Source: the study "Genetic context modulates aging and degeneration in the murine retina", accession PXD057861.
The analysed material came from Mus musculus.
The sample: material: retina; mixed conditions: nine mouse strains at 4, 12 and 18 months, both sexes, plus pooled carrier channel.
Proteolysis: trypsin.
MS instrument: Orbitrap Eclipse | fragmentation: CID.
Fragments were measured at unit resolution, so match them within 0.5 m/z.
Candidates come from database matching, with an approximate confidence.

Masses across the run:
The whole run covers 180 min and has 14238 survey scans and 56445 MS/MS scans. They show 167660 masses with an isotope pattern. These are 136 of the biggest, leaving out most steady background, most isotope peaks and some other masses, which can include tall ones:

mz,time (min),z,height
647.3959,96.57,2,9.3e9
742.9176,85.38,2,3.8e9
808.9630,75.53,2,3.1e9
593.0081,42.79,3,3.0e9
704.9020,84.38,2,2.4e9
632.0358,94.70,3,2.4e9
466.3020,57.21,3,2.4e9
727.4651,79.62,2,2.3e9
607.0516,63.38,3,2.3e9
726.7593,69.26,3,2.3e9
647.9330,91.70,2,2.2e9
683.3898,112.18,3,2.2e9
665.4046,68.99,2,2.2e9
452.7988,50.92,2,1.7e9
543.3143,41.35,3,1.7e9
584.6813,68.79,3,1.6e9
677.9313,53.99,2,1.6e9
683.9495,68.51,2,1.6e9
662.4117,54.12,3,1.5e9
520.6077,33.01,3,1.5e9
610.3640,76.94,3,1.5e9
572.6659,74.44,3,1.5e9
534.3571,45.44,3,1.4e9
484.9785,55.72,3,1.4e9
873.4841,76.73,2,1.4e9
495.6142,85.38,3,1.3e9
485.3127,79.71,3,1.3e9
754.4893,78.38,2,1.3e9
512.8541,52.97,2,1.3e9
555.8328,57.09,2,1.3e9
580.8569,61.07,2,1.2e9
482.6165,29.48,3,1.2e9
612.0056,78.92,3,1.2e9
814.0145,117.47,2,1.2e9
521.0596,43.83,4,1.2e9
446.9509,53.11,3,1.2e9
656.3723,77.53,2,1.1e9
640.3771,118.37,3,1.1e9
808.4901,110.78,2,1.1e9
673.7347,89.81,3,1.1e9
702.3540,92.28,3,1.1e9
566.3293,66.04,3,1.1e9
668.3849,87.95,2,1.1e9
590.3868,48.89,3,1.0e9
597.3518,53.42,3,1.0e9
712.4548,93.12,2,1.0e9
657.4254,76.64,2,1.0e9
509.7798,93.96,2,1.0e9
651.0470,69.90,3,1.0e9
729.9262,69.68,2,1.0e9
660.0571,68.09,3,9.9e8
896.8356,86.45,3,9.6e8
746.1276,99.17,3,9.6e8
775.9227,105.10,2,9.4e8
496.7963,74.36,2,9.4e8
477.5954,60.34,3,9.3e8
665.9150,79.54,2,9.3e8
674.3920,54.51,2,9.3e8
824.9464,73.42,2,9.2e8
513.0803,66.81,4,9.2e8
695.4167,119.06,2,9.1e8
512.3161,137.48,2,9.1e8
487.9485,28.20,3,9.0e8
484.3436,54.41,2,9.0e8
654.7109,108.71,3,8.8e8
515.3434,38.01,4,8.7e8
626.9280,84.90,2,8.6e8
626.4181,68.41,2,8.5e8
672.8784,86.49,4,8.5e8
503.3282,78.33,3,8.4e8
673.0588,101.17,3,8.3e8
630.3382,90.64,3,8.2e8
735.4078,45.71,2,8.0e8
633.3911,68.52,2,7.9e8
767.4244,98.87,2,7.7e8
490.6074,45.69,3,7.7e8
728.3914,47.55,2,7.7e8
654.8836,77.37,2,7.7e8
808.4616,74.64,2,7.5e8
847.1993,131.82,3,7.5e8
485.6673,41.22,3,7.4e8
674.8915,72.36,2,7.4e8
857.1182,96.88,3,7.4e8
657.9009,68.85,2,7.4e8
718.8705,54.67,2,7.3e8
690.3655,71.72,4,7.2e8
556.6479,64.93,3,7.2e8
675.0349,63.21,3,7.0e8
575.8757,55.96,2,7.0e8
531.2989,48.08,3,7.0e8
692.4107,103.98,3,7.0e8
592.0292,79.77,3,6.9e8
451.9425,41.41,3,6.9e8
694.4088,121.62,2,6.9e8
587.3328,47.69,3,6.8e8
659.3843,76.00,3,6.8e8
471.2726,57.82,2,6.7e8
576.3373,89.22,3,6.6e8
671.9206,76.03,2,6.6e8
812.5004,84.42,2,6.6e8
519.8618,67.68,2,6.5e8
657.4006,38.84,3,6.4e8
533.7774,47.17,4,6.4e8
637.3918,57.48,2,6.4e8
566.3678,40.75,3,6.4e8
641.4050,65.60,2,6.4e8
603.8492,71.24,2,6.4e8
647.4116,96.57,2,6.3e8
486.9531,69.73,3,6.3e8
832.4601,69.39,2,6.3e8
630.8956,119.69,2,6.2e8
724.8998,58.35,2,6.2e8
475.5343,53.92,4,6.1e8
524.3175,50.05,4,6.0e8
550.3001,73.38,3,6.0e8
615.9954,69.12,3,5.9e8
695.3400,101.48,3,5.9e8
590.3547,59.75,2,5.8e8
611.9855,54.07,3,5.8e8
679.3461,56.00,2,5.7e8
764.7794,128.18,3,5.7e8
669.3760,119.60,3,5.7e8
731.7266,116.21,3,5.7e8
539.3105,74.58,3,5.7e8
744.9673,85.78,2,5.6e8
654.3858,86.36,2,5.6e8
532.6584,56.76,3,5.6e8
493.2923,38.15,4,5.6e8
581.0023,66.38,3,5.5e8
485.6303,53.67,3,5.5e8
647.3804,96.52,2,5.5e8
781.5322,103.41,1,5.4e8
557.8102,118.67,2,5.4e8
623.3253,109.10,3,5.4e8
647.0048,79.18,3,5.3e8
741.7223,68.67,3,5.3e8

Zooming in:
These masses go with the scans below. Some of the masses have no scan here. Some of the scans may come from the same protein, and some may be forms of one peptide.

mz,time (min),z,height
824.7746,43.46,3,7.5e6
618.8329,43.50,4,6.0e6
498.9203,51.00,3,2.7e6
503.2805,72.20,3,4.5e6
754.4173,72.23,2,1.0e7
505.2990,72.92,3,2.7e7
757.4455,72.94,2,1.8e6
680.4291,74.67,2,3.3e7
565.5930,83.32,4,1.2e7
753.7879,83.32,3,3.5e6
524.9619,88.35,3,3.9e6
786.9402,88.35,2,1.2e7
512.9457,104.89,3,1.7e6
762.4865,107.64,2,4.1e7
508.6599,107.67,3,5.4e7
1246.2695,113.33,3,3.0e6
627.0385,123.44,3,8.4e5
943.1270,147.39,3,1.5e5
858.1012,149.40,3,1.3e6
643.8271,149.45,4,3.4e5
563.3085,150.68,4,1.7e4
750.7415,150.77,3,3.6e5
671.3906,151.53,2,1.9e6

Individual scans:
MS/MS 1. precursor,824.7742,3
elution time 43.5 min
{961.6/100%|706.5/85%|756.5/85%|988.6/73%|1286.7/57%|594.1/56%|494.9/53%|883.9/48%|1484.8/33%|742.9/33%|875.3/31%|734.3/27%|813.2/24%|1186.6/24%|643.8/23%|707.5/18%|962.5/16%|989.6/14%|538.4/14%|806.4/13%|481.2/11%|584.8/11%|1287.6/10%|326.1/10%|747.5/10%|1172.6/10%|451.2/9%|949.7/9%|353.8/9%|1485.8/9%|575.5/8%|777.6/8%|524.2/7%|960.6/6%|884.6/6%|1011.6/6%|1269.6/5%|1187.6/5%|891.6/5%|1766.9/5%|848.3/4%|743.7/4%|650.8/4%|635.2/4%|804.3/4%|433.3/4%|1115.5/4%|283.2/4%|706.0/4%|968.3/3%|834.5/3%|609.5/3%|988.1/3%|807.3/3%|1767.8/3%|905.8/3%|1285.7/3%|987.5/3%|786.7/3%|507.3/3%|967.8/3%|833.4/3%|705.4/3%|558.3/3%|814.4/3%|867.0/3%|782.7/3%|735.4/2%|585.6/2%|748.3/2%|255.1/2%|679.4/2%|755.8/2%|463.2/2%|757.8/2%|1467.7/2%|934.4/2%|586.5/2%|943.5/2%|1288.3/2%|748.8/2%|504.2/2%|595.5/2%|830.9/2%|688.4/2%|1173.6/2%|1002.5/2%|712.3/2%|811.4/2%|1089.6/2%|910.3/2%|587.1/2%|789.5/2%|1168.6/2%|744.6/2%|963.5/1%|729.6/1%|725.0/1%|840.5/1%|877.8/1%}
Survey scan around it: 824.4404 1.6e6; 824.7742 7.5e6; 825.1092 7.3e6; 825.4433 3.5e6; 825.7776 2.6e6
Peaks accounted for: y1 = 451.2, y2 = 538.4, y3 = 609.5, y4 = 706.5, y4 2+ = 353.8, y5 = 777.6, y6 = 834.5, y7 = 891.6, y8 = 988.6, y8 2+ = 494.9, y10 = 1186.6, y10 2+ = 594.1, y11 2+ = 650.8, y12 2+ = 679.4, y14 2+ = 756.5, y18 2+ = 949.7, b1 = 433.3, b3 = 575.5, b6 = 833.4, b7 = 961.6, b7 2+ = 481.2, b9 = 1115.5, b10 = 1172.6, b11 = 1286.7, b11 2+ = 643.8, b13 = 1484.8, b13 2+ = 742.9, b17 = 1766.9, b17 2+ = 883.9, y10-H2O 2+ = 584.8, y14-H2O 2+ = 747.5, b11-NH3 = 1269.6, b13-NH3 = 1467.7, b17-H2O 2+ = 875.3, b13-H2O 2+ or b13-NH3 2+ = 734.3, y4 13C = 707.5, b7 13C = 962.5, y8 13C = 989.6, b10 13C = 1173.6, y10 13C = 1187.6, b11 13C = 1287.6, b13 13C = 1485.8, b17 13C = 1767.8
Assignment: [TMTpro]-QAASGNQPGGNPTPGGAPASK[TMTpro]
P(correct): 99%

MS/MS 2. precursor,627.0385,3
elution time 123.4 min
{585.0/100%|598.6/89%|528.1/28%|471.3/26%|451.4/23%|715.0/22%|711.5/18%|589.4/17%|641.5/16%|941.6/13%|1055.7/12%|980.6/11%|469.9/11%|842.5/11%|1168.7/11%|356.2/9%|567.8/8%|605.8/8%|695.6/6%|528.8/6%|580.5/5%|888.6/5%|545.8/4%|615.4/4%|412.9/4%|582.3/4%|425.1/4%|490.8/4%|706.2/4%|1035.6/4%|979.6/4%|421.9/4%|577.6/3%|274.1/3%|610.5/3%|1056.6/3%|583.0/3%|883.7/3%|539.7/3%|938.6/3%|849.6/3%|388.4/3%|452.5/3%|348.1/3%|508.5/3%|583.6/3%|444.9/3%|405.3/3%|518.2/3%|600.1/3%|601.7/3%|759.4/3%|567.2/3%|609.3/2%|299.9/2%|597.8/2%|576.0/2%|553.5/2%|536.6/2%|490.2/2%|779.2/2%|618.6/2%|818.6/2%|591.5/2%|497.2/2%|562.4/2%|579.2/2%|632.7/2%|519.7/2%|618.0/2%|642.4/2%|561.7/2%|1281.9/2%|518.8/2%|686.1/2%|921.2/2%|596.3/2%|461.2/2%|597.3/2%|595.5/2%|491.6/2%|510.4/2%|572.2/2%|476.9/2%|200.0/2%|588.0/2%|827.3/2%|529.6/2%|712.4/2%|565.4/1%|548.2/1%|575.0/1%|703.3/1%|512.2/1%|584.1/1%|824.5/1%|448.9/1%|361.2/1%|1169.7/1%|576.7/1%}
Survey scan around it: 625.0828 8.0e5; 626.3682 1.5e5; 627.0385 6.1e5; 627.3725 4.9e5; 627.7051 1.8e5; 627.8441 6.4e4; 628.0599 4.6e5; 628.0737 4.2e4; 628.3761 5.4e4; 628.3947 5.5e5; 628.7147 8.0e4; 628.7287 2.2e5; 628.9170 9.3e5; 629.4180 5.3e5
Peaks accounted for: y1 = 451.4, y2 = 598.6, y2 2+ = 299.9, y3 = 711.5, y3 2+ = 356.2, y5 = 938.6, y5 2+ = 469.9, b3 = 695.6, b4 = 842.5, b5 = 941.6, b5 2+ = 471.3, b6 = 1055.7, b6 2+ = 528.1, b7 = 1168.7, b7 2+ = 585.0, b8 2+ = 641.5, b9 2+ = 715.0, y2-H2O = 580.5, b7-H2O 2+ = 576.0, a2 = 553.5, y1 13C = 452.5, y3 13C = 712.4, b6 13C = 1056.6, b7 13C = 1169.7
Assignment: [TMTpro]-YLNFVNLIM[Oxidation]K[TMTpro]
P(correct): 98%

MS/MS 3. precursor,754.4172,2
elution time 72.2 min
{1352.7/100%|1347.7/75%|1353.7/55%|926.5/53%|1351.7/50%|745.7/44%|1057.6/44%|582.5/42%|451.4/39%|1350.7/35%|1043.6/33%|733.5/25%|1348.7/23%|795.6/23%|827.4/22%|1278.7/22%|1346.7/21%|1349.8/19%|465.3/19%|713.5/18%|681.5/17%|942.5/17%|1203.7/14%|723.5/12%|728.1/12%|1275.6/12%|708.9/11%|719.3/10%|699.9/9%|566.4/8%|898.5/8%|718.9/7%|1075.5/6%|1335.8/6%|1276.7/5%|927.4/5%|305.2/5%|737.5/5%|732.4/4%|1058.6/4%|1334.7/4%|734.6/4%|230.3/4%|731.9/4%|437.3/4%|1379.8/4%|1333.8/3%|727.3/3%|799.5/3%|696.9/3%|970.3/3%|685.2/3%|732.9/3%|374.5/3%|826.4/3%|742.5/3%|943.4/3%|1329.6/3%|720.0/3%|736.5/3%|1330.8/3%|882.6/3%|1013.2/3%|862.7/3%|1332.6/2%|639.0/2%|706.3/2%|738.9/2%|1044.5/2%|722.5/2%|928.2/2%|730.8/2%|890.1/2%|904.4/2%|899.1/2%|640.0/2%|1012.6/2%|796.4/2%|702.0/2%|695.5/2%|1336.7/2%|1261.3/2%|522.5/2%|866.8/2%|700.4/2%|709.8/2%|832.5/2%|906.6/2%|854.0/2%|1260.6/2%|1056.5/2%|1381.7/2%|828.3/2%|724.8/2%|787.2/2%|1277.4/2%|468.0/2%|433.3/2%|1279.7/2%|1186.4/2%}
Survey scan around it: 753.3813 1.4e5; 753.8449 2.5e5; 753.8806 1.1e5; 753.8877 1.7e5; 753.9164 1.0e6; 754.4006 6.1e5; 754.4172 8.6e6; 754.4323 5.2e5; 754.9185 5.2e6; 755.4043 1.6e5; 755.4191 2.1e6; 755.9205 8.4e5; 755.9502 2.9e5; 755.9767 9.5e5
Peaks accounted for: y1 = 451.4, y2 = 582.5, y3 = 681.5, y4 = 795.6, y5 = 942.5, y6 = 1043.6, b1 = 465.3, b2 = 566.4, b3 = 713.5, b4 = 827.4, b5 = 926.5, b6 = 1057.6, b3-H2O = 695.5, a1 = 437.3, a4 = 799.5, a5 = 898.5, precursor-H2O 2+ = 745.7, y4 13C = 796.4, b4 13C = 828.3, b5 13C = 927.4, y5 13C = 943.4, y6 13C = 1044.5, b6 13C = 1058.6
Assignment: [TMTpro]-C[Carbamidomethyl]TFNVMK[TMTpro]
P(correct): 99%

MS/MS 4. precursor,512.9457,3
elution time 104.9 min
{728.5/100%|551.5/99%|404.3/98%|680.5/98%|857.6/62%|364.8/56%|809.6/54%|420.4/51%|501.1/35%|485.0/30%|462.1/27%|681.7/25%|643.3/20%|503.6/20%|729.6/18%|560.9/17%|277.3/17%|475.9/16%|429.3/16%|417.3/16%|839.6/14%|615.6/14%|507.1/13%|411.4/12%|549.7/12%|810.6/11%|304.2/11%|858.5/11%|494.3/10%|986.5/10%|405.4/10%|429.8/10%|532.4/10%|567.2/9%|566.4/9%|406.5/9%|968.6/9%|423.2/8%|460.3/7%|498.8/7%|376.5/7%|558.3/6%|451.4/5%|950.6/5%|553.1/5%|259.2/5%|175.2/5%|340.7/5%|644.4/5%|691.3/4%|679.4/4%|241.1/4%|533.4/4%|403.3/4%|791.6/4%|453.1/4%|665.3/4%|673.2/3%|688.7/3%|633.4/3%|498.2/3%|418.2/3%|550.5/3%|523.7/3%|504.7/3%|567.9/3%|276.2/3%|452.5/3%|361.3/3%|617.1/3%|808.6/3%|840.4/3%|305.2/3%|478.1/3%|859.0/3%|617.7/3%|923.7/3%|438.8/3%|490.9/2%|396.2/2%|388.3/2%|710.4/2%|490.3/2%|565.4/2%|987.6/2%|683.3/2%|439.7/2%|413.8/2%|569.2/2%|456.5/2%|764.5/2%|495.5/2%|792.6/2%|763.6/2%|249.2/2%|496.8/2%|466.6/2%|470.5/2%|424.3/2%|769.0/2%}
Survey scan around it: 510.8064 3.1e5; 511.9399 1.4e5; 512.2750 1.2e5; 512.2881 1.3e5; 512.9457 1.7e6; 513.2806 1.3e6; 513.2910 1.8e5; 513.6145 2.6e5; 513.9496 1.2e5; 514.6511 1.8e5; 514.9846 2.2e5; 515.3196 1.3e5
Peaks accounted for: y1 = 175.2, y2 = 304.2, y3 = 417.3, y4 = 532.4, y6 = 728.5, y6 2+ = 364.8, y7 = 857.6, y7 2+ = 429.3, y8 = 986.5, y9 2+ = 567.2, b1 = 404.3, b2 = 551.5, b3 = 680.5, b4 = 809.6, b5 2+ = 462.1, b6 2+ = 503.6, b7 2+ = 560.9, y7-H2O = 839.6, y7-H2O 2+ = 420.4, y8-H2O = 968.6, y8-H2O 2+ = 485.0, precursor-H2O 3+ = 507.1, b1 13C = 405.4, y3 13C = 418.2, y6 13C = 729.6, b4 13C = 810.6, y7-H2O 13C = 840.4, y7 13C = 858.5
Assignment: [TMTpro]-VFEELT[Dehydrated]DIER
P(correct): 85%

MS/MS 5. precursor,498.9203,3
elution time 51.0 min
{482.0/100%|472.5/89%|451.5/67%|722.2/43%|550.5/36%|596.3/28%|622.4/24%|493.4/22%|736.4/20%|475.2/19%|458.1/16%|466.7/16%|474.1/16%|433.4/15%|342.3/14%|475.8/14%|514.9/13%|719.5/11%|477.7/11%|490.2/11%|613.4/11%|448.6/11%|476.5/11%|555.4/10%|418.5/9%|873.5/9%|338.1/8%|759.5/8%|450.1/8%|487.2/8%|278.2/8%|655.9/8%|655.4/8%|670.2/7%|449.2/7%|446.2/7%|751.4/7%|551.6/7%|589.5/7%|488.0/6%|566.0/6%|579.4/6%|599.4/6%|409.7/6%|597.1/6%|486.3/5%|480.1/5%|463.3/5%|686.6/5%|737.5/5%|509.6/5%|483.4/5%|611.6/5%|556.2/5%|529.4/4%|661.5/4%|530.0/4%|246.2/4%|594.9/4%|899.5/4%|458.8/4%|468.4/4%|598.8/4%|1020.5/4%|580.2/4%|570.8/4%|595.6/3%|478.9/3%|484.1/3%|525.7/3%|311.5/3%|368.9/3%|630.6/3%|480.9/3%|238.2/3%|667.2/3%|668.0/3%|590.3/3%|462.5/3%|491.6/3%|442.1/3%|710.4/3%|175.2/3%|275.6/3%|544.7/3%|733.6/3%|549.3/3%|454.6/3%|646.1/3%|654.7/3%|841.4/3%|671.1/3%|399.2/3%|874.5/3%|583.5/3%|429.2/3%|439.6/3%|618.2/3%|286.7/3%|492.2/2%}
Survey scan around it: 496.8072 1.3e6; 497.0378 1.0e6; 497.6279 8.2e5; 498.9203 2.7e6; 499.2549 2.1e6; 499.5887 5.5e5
Peaks accounted for: y1 = 175.2, y2 = 338.1, y3 = 475.2, y4 = 622.4, y5 = 736.4, y6 = 899.5, y6 2+ = 450.1, b1 = 433.4, b2 = 596.3, b3 = 759.5, b4 = 873.5, b5 = 1020.5, y5 13C = 737.5, b4 13C = 874.5
Assignment: [TMTpro]-QYYNFHYR
P(correct): 99%

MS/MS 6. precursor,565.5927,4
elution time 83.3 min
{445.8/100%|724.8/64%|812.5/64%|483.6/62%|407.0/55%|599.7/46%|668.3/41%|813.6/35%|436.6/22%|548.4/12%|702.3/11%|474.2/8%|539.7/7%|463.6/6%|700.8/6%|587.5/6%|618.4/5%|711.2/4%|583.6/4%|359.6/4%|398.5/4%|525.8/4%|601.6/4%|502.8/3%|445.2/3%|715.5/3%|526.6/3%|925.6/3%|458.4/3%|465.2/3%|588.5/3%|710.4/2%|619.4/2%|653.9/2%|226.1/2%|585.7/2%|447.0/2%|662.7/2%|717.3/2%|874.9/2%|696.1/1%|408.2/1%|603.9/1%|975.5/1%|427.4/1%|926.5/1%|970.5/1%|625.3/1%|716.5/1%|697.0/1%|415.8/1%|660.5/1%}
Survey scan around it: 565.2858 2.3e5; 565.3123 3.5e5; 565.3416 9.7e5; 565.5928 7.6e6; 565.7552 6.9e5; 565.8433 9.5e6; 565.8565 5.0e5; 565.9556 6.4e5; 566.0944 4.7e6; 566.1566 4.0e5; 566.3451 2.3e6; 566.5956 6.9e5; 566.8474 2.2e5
Peaks accounted for: y4 = 458.4, y5 = 587.5, y7 = 812.5, y7 2+ = 407.0, y8 = 925.6, y8 2+ = 463.6, y11 3+ = 548.4, b3 = 618.4, b4 2+ = 525.8, b5 2+ = 599.7, b6 2+ = 668.3, b7 2+ = 724.8, b7 3+ = 483.6, y5 13C = 588.5, b3 13C = 619.4, y7 13C = 813.6, y8 13C = 926.5
Assignment: [TMTpro]-VVDK[TMTpro]FHIPQEALVR
P(correct): 99%

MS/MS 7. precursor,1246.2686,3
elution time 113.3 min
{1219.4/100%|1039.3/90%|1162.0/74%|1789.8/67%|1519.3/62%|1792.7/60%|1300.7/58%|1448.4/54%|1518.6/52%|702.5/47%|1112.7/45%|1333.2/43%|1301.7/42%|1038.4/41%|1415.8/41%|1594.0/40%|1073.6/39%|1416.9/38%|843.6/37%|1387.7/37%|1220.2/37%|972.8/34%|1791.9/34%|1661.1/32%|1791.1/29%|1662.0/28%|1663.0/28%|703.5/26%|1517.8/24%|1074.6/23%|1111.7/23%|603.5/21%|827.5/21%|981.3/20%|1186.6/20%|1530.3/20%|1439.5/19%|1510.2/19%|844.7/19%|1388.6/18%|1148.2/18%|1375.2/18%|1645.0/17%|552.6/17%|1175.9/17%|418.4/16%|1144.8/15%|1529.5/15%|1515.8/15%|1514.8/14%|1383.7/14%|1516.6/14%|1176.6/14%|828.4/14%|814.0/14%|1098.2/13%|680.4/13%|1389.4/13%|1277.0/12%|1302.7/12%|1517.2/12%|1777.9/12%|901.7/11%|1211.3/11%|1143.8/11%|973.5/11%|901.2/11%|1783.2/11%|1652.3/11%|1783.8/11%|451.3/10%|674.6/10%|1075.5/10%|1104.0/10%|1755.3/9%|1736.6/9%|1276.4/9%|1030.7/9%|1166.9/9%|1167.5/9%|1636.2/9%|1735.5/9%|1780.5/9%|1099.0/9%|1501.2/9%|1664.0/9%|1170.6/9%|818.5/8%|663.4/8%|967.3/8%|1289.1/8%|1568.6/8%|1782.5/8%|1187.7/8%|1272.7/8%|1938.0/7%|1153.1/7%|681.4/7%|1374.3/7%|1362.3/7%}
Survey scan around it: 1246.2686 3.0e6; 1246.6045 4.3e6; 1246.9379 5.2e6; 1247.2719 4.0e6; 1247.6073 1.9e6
Peaks accounted for: y1 = 451.3, y3 = 680.4, y4 = 843.6, y5 = 972.8, y6 = 1073.6, y7 = 1186.6, y8 = 1300.7, y9 = 1415.8, y10 = 1514.8, y16 2+ = 1175.9, y19 2+ = 1362.3, y22 2+ = 1518.6, b1 = 418.4, b3 = 603.5, b4 = 702.5, b8 = 1143.8, b9 = 1272.7, b10 = 1387.7, b12 2+ = 827.5, b13 2+ = 901.2, b14 2+ = 981.3, b15 2+ = 1038.4, b17 2+ = 1162.0, b18 2+ = 1219.4, b19 2+ = 1276.4, b23 2+ = 1529.5, b21-H2O 2+ = 1374.3, y3 13C = 681.4, b4 13C = 703.5, y4 13C = 844.7, y6 13C = 1074.6, y7 13C = 1187.7, y8 13C = 1301.7, b10 13C = 1388.6, y9 13C = 1416.9, y10 13C = 1515.8
Assignment: [TMTpro]-IANVPNTEEDEHFC[Carbamidomethyl]DFVDNLTEYQTK[TMTpro]
P(correct): 99%

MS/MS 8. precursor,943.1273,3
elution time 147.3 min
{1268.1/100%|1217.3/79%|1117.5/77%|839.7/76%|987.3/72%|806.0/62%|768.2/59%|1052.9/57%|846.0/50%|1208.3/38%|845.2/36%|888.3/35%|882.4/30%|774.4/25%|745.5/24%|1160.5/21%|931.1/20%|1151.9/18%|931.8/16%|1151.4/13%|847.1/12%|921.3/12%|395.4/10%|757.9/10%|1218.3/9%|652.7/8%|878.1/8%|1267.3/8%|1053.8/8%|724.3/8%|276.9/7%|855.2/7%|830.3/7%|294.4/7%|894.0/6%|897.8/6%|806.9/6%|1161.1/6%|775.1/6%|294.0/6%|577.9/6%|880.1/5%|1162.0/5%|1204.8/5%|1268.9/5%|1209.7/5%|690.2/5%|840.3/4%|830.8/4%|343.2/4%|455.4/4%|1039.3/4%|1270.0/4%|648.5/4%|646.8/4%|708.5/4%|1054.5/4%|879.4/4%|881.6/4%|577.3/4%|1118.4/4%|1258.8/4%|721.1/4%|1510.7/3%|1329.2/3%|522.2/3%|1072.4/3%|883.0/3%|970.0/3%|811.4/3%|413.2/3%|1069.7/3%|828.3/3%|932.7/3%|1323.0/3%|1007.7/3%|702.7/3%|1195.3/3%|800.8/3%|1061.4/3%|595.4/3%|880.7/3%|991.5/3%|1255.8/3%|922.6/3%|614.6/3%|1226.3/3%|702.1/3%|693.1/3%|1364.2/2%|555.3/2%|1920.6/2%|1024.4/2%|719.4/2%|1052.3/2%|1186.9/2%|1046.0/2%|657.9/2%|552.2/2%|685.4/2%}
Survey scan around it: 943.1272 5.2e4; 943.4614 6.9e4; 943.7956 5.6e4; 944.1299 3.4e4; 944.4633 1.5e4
Peaks accounted for: y2 = 294.0, y3 = 395.4, y5 = 595.4, y6 = 724.3, y9 = 1069.7, y18 2+ = 1204.8, b8 2+ = 757.9, b10 2+ = 880.1, b12 2+ = 987.3, b13 2+ = 1052.9, b14 2+ = 1117.5, b15 2+ = 1160.5, b16 2+ = 1217.3, b17 2+ = 1268.1, b11-H2O 2+ = 921.3, b15-H2O 2+ = 1151.4, b16-H2O 2+ = 1208.3, a3 = 881.6
Assignment: [TMTpro]-DGK[TMTpro]PFDDMDETLMESLTQF
P(correct): 99%

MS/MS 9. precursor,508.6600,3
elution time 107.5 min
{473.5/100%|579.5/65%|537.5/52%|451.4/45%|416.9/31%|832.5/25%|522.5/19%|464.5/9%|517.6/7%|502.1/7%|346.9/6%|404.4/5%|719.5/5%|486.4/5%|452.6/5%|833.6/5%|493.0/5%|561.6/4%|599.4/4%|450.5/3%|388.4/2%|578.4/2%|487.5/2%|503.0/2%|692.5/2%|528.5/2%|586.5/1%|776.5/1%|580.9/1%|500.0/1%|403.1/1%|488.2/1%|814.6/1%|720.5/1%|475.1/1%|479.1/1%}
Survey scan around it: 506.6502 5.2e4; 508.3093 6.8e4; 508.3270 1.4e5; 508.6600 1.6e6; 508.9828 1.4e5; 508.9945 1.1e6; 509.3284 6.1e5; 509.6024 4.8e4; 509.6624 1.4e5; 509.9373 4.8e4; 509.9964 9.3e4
Peaks accounted for: y1 = 451.4, y2 = 522.5, y3 = 579.5, y4 2+ = 346.9, b1 = 404.4, b2 = 517.6, b4 = 719.5, b5 = 832.5, b5 2+ = 416.9, b6 2+ = 473.5, b7 2+ = 502.1, b8 2+ = 537.5, b6-H2O 2+ = 464.5, b7-H2O 2+ = 493.0, y1 13C = 452.6, b4 13C = 720.5, b5 13C = 833.6
Assignment: [TMTpro]-VISDLLGAK[TMTpro]
P(correct): 99%

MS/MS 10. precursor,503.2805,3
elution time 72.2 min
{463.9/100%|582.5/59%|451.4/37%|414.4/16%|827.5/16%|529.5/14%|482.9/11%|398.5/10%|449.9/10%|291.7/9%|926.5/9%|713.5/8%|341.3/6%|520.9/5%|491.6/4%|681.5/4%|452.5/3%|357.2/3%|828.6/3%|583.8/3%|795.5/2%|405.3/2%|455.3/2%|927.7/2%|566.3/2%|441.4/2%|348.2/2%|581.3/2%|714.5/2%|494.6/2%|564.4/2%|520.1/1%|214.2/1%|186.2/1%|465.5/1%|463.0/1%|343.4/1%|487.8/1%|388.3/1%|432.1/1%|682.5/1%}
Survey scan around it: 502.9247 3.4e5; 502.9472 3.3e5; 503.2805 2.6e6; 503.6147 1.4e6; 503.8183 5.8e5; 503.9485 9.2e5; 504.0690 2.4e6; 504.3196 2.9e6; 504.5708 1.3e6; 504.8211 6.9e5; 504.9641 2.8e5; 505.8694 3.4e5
Same neutral mass as scan 3, in a different charge state and at about the same time. The peaks in common include that scan's b2, b3, b4, b5, y1, y2, y3 and y4.
Peaks accounted for: y1 = 451.4, y2 = 582.5, y2 2+ = 291.7, y3 = 681.5, y3 2+ = 341.3, y4 = 795.5, y4 2+ = 398.5, b2 = 566.3, b3 = 713.5, b4 = 827.5, b4 2+ = 414.4, b5 = 926.5, b5 2+ = 463.9, b6 2+ = 529.5, b4-H2O 2+ = 405.3, y1 13C = 452.5, y3 13C = 682.5, b3 13C = 714.5, b4 13C = 828.6, b5 13C = 927.7
Assignment: [TMTpro]-C[Carbamidomethyl]TFNVMK[TMTpro]
P(correct): 99%

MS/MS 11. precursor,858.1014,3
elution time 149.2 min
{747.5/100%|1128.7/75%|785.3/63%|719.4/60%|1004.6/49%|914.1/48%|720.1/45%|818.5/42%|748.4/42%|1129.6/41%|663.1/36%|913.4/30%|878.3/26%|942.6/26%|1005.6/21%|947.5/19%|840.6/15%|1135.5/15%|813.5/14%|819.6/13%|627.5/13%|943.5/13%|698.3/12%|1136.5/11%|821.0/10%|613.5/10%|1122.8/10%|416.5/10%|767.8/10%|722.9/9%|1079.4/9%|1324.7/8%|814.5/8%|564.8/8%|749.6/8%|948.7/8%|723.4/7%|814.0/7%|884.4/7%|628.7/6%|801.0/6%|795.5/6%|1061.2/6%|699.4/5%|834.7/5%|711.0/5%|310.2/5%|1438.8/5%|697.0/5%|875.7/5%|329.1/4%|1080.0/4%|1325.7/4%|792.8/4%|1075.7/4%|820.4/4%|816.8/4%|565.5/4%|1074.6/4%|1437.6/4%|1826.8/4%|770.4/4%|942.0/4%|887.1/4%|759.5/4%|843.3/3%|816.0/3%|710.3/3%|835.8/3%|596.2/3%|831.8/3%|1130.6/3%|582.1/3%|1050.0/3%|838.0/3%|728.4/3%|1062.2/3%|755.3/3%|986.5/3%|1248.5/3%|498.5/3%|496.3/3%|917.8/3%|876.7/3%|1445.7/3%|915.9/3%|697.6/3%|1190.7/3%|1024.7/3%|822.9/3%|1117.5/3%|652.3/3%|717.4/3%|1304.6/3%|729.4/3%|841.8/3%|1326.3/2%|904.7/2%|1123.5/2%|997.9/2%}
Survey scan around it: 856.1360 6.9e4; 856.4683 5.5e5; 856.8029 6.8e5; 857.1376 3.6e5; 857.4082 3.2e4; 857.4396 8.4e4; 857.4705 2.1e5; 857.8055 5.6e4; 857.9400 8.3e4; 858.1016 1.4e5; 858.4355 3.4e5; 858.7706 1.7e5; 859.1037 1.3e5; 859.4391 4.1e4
Peaks accounted for: y4 = 416.5, y7 = 747.5, y8 = 818.5, y9 = 947.5, y10 = 1004.6, y11 = 1135.5, y14 2+ = 722.9, y15 2+ = 816.0, b3 = 728.4, b5 = 942.6, b6 = 1128.7, b7 2+ = 613.5, b8 = 1324.7, b8 2+ = 663.1, b9 2+ = 719.4, b10 2+ = 785.3, b11 2+ = 813.5, b12 2+ = 878.3, b13 2+ = 913.4, b16 2+ = 1079.4, b17 2+ = 1122.8, y10-H2O = 986.5, y7 13C = 748.4, y8 13C = 819.6, b5 13C = 943.5, y10 13C = 1005.6, b6 13C = 1129.6, y11 13C = 1136.5, b8 13C = 1325.7
Assignment: [TMTpro]-EFFDVWPVLMGEAPAYSGPR
P(correct): 99%

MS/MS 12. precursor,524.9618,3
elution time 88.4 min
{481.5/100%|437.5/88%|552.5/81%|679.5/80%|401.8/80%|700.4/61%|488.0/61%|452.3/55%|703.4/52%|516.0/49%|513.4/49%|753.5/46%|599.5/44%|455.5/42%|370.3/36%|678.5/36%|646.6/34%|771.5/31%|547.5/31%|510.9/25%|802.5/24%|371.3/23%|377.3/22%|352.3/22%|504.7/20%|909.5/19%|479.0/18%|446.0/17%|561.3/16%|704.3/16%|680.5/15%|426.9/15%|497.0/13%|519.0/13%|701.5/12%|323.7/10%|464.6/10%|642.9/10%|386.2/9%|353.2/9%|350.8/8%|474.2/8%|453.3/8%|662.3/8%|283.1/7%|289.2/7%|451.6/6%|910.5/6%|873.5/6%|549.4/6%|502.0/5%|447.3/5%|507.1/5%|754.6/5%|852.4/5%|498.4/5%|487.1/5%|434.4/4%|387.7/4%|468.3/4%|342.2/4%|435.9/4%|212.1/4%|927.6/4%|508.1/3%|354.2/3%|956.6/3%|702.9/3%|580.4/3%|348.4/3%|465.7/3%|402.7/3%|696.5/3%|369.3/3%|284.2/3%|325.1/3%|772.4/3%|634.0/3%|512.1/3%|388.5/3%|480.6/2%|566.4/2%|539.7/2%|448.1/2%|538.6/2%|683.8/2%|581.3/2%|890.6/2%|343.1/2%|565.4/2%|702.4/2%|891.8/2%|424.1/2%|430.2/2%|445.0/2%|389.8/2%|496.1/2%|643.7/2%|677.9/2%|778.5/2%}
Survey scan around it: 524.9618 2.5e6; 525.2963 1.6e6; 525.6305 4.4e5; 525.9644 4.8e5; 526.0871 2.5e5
Peaks accounted for: y2 = 289.2, y3 = 452.3, y4 = 599.5, y5 = 700.4, y5 2+ = 350.8, y6 = 771.5, y6 2+ = 386.2, y7 2+ = 435.9, y8 = 927.6, y8 2+ = 464.6, b2 = 547.5, b3 = 646.6, b4 = 703.4, b5 = 802.5, b5 2+ = 401.8, b6 = 873.5, b6 2+ = 437.5, b7 2+ = 488.0, b9 2+ = 642.9, y6-H2O 2+ = 377.3, y7-H2O 2+ = 426.9, b7-H2O 2+ = 479.0, b8-H2O 2+ = 552.5, b8 2+ or y10-H2O 2+ = 561.3, precursor-H2O 3+ = 519.0, y3 13C = 453.3, y5 13C = 701.5, b4 13C = 704.3, y6 13C = 772.4
Assignment: [TMTpro]-EIVGVATFYNR
P(correct): 99%

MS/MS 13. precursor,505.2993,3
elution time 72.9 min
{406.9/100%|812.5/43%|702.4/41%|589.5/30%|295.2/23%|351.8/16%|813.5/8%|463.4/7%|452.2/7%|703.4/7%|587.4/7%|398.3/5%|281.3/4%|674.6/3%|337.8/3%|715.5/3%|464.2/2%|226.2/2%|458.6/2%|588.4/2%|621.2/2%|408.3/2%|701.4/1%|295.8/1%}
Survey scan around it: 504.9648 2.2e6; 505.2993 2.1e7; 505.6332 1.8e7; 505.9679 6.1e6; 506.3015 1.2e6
Against scan 6, this peptide measures about 745.47 Da lighter. Recurring here: scan 6's y4, y5, y7, y7 2+ and y8 2+. Shifted by that mass, divided by the ion's charge: that scan's b6 2+ to 295.2 (b2 2+ here), b7 2+ to 351.8 (b3 2+ here).
Peaks accounted for: y4 = 458.6, y5 = 587.4, y6 = 715.5, y7 = 812.5, y7 2+ = 406.9, y8 2+ = 463.4, b1 = 452.2, b2 = 589.5, b2 2+ = 295.2, b3 = 702.4, b3 2+ = 351.8, a3 = 674.6, y5 13C = 588.4, b3 13C = 703.4, y7 13C = 813.5
Assignment: [TMTpro]-FHIPQEALVR
P(correct): 99%

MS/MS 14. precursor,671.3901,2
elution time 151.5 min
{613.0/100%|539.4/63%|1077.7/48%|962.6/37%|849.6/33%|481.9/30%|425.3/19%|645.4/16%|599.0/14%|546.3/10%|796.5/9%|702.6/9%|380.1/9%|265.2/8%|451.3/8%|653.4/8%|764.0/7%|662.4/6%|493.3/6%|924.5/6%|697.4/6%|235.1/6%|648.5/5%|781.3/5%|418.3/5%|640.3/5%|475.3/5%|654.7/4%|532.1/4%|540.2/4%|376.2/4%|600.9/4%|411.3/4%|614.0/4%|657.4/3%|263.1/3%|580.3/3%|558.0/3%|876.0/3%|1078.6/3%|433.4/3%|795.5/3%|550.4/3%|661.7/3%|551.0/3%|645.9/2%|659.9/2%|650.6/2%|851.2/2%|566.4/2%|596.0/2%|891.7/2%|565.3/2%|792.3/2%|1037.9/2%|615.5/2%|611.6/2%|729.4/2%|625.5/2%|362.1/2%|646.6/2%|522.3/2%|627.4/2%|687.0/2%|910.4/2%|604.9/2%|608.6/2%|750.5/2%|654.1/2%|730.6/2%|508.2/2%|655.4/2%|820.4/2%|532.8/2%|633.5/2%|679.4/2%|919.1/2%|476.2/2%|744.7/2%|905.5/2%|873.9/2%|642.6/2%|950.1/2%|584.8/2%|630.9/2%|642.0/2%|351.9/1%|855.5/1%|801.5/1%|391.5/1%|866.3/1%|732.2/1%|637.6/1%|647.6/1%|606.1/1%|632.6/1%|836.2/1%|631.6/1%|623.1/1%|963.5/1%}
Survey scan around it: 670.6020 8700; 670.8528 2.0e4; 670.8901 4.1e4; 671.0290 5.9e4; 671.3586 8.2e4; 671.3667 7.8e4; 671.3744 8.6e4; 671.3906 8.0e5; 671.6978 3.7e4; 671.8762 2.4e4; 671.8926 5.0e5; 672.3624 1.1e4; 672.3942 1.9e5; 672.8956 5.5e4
Peaks accounted for: y2 = 265.2, y3 = 380.1, y4 = 493.3, y5 = 640.3, y6 = 697.4, y7 = 796.5, y8 = 924.5, b1 = 418.3, b2 = 546.3, b3 = 645.4, b4 = 702.6, b5 = 849.6, b6 = 962.6, b7 = 1077.7, y4-H2O = 475.3, y4-H2O 13C = 476.2, b6 13C = 963.5, b7 13C = 1078.6
Assignment: [TMTpro]-LQVGFIDFV
P(correct): 99%

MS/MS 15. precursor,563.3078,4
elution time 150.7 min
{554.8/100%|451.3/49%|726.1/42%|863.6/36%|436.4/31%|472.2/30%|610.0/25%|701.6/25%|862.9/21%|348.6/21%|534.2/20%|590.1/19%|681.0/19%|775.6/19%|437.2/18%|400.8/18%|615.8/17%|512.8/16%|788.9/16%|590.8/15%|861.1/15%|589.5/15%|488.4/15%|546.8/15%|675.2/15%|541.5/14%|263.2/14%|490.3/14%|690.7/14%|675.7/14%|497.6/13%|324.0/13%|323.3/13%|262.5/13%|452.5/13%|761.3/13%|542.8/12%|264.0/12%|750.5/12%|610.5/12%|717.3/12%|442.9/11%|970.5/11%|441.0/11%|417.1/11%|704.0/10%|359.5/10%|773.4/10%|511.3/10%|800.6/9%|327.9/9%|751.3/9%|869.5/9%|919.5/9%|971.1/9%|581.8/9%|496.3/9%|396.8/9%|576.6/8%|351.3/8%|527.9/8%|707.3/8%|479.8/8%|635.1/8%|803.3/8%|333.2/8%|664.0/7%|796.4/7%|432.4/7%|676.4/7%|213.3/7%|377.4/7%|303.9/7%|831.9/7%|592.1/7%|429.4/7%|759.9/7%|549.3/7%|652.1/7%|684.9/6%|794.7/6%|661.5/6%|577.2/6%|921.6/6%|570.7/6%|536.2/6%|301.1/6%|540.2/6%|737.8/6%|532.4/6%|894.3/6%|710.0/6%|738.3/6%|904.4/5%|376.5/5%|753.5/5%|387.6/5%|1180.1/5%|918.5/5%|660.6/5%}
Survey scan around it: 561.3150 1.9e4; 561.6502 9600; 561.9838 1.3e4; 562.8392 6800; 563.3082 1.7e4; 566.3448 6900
Peaks accounted for: y3 = 417.1, y4 = 532.4, y5 = 589.5, y6 = 717.3, y11 2+ = 690.7, y12 2+ = 726.1, y13 2+ = 775.6, b4 = 701.6, b5 = 800.6, b6 2+ = 436.4, b9 2+ = 610.0
Assignment: [TMTpro]-VALLVAAEFWEQGDLER
P(correct): 90%

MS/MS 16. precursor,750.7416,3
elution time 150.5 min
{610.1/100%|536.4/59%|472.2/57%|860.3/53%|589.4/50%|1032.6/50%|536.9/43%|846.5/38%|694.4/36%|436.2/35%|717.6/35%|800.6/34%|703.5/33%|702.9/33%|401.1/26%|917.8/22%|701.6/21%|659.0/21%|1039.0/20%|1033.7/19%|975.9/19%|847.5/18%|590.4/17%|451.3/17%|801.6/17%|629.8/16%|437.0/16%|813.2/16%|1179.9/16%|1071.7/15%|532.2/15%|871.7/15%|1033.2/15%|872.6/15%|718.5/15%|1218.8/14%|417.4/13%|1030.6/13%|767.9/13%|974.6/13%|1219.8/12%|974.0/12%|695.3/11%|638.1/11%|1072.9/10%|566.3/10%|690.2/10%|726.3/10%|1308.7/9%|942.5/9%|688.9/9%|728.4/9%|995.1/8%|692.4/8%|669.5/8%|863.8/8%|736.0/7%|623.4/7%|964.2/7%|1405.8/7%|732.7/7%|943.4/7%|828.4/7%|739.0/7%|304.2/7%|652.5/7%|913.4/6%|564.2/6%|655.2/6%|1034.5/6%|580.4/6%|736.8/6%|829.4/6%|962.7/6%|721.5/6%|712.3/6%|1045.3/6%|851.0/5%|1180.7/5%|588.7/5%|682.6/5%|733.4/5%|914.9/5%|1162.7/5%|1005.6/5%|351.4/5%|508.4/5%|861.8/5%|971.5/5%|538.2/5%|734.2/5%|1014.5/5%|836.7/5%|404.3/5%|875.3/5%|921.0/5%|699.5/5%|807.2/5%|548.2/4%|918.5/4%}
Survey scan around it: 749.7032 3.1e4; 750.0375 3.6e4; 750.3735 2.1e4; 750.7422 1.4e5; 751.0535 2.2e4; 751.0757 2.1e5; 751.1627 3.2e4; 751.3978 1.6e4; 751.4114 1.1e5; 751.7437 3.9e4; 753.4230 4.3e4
The same neutral mass as scan 15, in a different charge state and at about the same time. Recurring here: scan 15's b4, b5, b9 2+, y3, y4, y5, y6 and y12 2+.
Peaks accounted for: y2 = 304.2, y3 = 417.4, y4 = 532.2, y5 = 589.4, y6 = 717.6, y7 = 846.5, y8 = 1032.6, y10 = 1308.7, y12 2+ = 726.3, b4 = 701.6, b5 = 800.6, b5 2+ = 401.1, b6 = 871.7, b8 = 1071.7, b8 2+ = 536.4, b9 = 1218.8, b9 2+ = 610.1, b10 2+ = 702.9, b11 2+ = 767.9, b13 2+ = 860.3, b14 2+ = 917.8, b16 2+ = 1039.0, y6-H2O = 699.5, y7-H2O = 828.4, y8-H2O = 1014.5, y6 13C = 718.5, b5 13C = 801.6, y7 13C = 847.5, b8 13C = 1072.9, b9 13C = 1219.8
Assignment: [TMTpro]-VALLVAAEFWEQGDLER
P(correct): 99%

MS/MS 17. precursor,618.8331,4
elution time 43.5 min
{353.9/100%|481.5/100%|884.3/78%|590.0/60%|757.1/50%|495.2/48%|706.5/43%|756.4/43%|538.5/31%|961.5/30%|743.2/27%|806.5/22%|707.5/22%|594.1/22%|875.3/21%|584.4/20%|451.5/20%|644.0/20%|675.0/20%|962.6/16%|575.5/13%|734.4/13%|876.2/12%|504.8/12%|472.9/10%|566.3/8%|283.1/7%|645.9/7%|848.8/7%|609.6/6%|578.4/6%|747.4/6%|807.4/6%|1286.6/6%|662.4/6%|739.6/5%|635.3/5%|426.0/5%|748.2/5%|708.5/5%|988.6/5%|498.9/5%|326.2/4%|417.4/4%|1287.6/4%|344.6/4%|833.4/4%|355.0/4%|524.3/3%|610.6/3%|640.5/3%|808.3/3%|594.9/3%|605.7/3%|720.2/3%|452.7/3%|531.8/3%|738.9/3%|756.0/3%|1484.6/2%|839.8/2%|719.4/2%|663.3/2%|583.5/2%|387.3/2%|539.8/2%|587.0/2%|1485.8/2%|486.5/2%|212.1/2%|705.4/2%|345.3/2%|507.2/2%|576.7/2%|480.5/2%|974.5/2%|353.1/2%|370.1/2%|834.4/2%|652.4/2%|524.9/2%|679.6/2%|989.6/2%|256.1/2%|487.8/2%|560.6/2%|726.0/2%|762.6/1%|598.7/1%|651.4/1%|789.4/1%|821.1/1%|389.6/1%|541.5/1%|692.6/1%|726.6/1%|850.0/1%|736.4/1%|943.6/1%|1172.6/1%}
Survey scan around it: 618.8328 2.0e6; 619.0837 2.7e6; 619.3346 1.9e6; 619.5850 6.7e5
Same neutral mass as scan 1, at another charge and at about the same time. The peaks in common include that scan's y2, y3, y4, y4 2+, y8, y8 2+, y10 2+ and y14 2+.
Peaks accounted for: y1 = 451.5, y2 = 538.5, y3 = 609.6, y4 = 706.5, y4 2+ = 353.9, y8 = 988.6, y8 2+ = 495.2, y10 2+ = 594.1, y14 2+ = 756.4, b3 = 575.5, b4 = 662.4, b5 = 719.4, b6 = 833.4, b7 = 961.5, b7 2+ = 481.5, b10 2+ = 587.0, b11 = 1286.6, b11 2+ = 644.0, b13 2+ = 743.2, b16 2+ = 848.8, b17 2+ = 884.3, b2-H2O = 486.5, b17-H2O 2+ = 875.3, b3 13C = 576.7, y3 13C = 610.6, b4 13C = 663.3, y4 13C = 707.5, b6 13C = 834.4, b7 13C = 962.6, y8 13C = 989.6, b11 13C = 1287.6
Assignment: [TMTpro]-QAASGNQPGGNPTPGGAPASK[TMTpro]
P(correct): 99%

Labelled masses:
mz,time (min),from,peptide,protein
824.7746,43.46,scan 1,[TMTpro]-QAASGNQPGGNPTPGGAPASK[TMTpro],a variant or close relative of Pde6a
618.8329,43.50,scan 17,[TMTpro]-QAASGNQPGGNPTPGGAPASK[TMTpro],a variant or close relative of Pde6a
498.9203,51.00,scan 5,[TMTpro]-QYYNFHYR,Pde6a
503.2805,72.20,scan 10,[TMTpro]-C[Carbamidomethyl]TFNVMK[TMTpro],Pde6a
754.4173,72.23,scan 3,[TMTpro]-C[Carbamidomethyl]TFNVMK[TMTpro],Pde6a
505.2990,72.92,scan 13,[TMTpro]-FHIPQEALVR,Pde6a
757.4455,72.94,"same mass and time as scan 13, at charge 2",[TMTpro]-FHIPQEALVR,Pde6a
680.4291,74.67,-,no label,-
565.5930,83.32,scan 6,[TMTpro]-VVDK[TMTpro]FHIPQEALVR,Pde6a
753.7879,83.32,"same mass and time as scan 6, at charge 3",[TMTpro]-VVDK[TMTpro]FHIPQEALVR,Pde6a
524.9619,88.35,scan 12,[TMTpro]-EIVGVATFYNR,Pde6a (or a close relative)
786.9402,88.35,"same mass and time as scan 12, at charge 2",[TMTpro]-EIVGVATFYNR,Pde6a (or a close relative)
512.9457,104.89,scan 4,[TMTpro]-VFEELT[Dehydrated]DIER,Pde6a (or a close relative)
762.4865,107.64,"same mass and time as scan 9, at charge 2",[TMTpro]-VISDLLGAK[TMTpro],Pde6a
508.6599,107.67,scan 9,[TMTpro]-VISDLLGAK[TMTpro],Pde6a
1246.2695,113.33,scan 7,[TMTpro]-IANVPNTEEDEHFC[Carbamidomethyl]DFVDNLTEYQTK[TMTpro],Pde6a
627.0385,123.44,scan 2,[TMTpro]-YLNFVNLIM[Oxidation]K[TMTpro],Pde6a
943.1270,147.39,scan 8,[TMTpro]-DGK[TMTpro]PFDDMDETLMESLTQF,Pde6a
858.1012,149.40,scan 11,[TMTpro]-EFFDVWPVLMGEAPAYSGPR,Pde6a
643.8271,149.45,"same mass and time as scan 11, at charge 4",[TMTpro]-EFFDVWPVLMGEAPAYSGPR,Pde6a
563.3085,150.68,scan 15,[TMTpro]-VALLVAAEFWEQGDLER,Pde6a (or a close relative)
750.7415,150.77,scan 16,[TMTpro]-VALLVAAEFWEQGDLER,Pde6a (or a close relative)
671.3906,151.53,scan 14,[TMTpro]-LQVGFIDFV,Pde6a (or a close relative)

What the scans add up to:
- Scans 1, 2, 3, 4, 5, 6, 7, 8, 9, 10, 11, 12, 13, 14, 15, 16 and 17: 14 peptides of Rod cGMP-specific 3',5'-cyclic phosphodiesterase subunit alpha (Pde6a, P27664) or of its close relatives.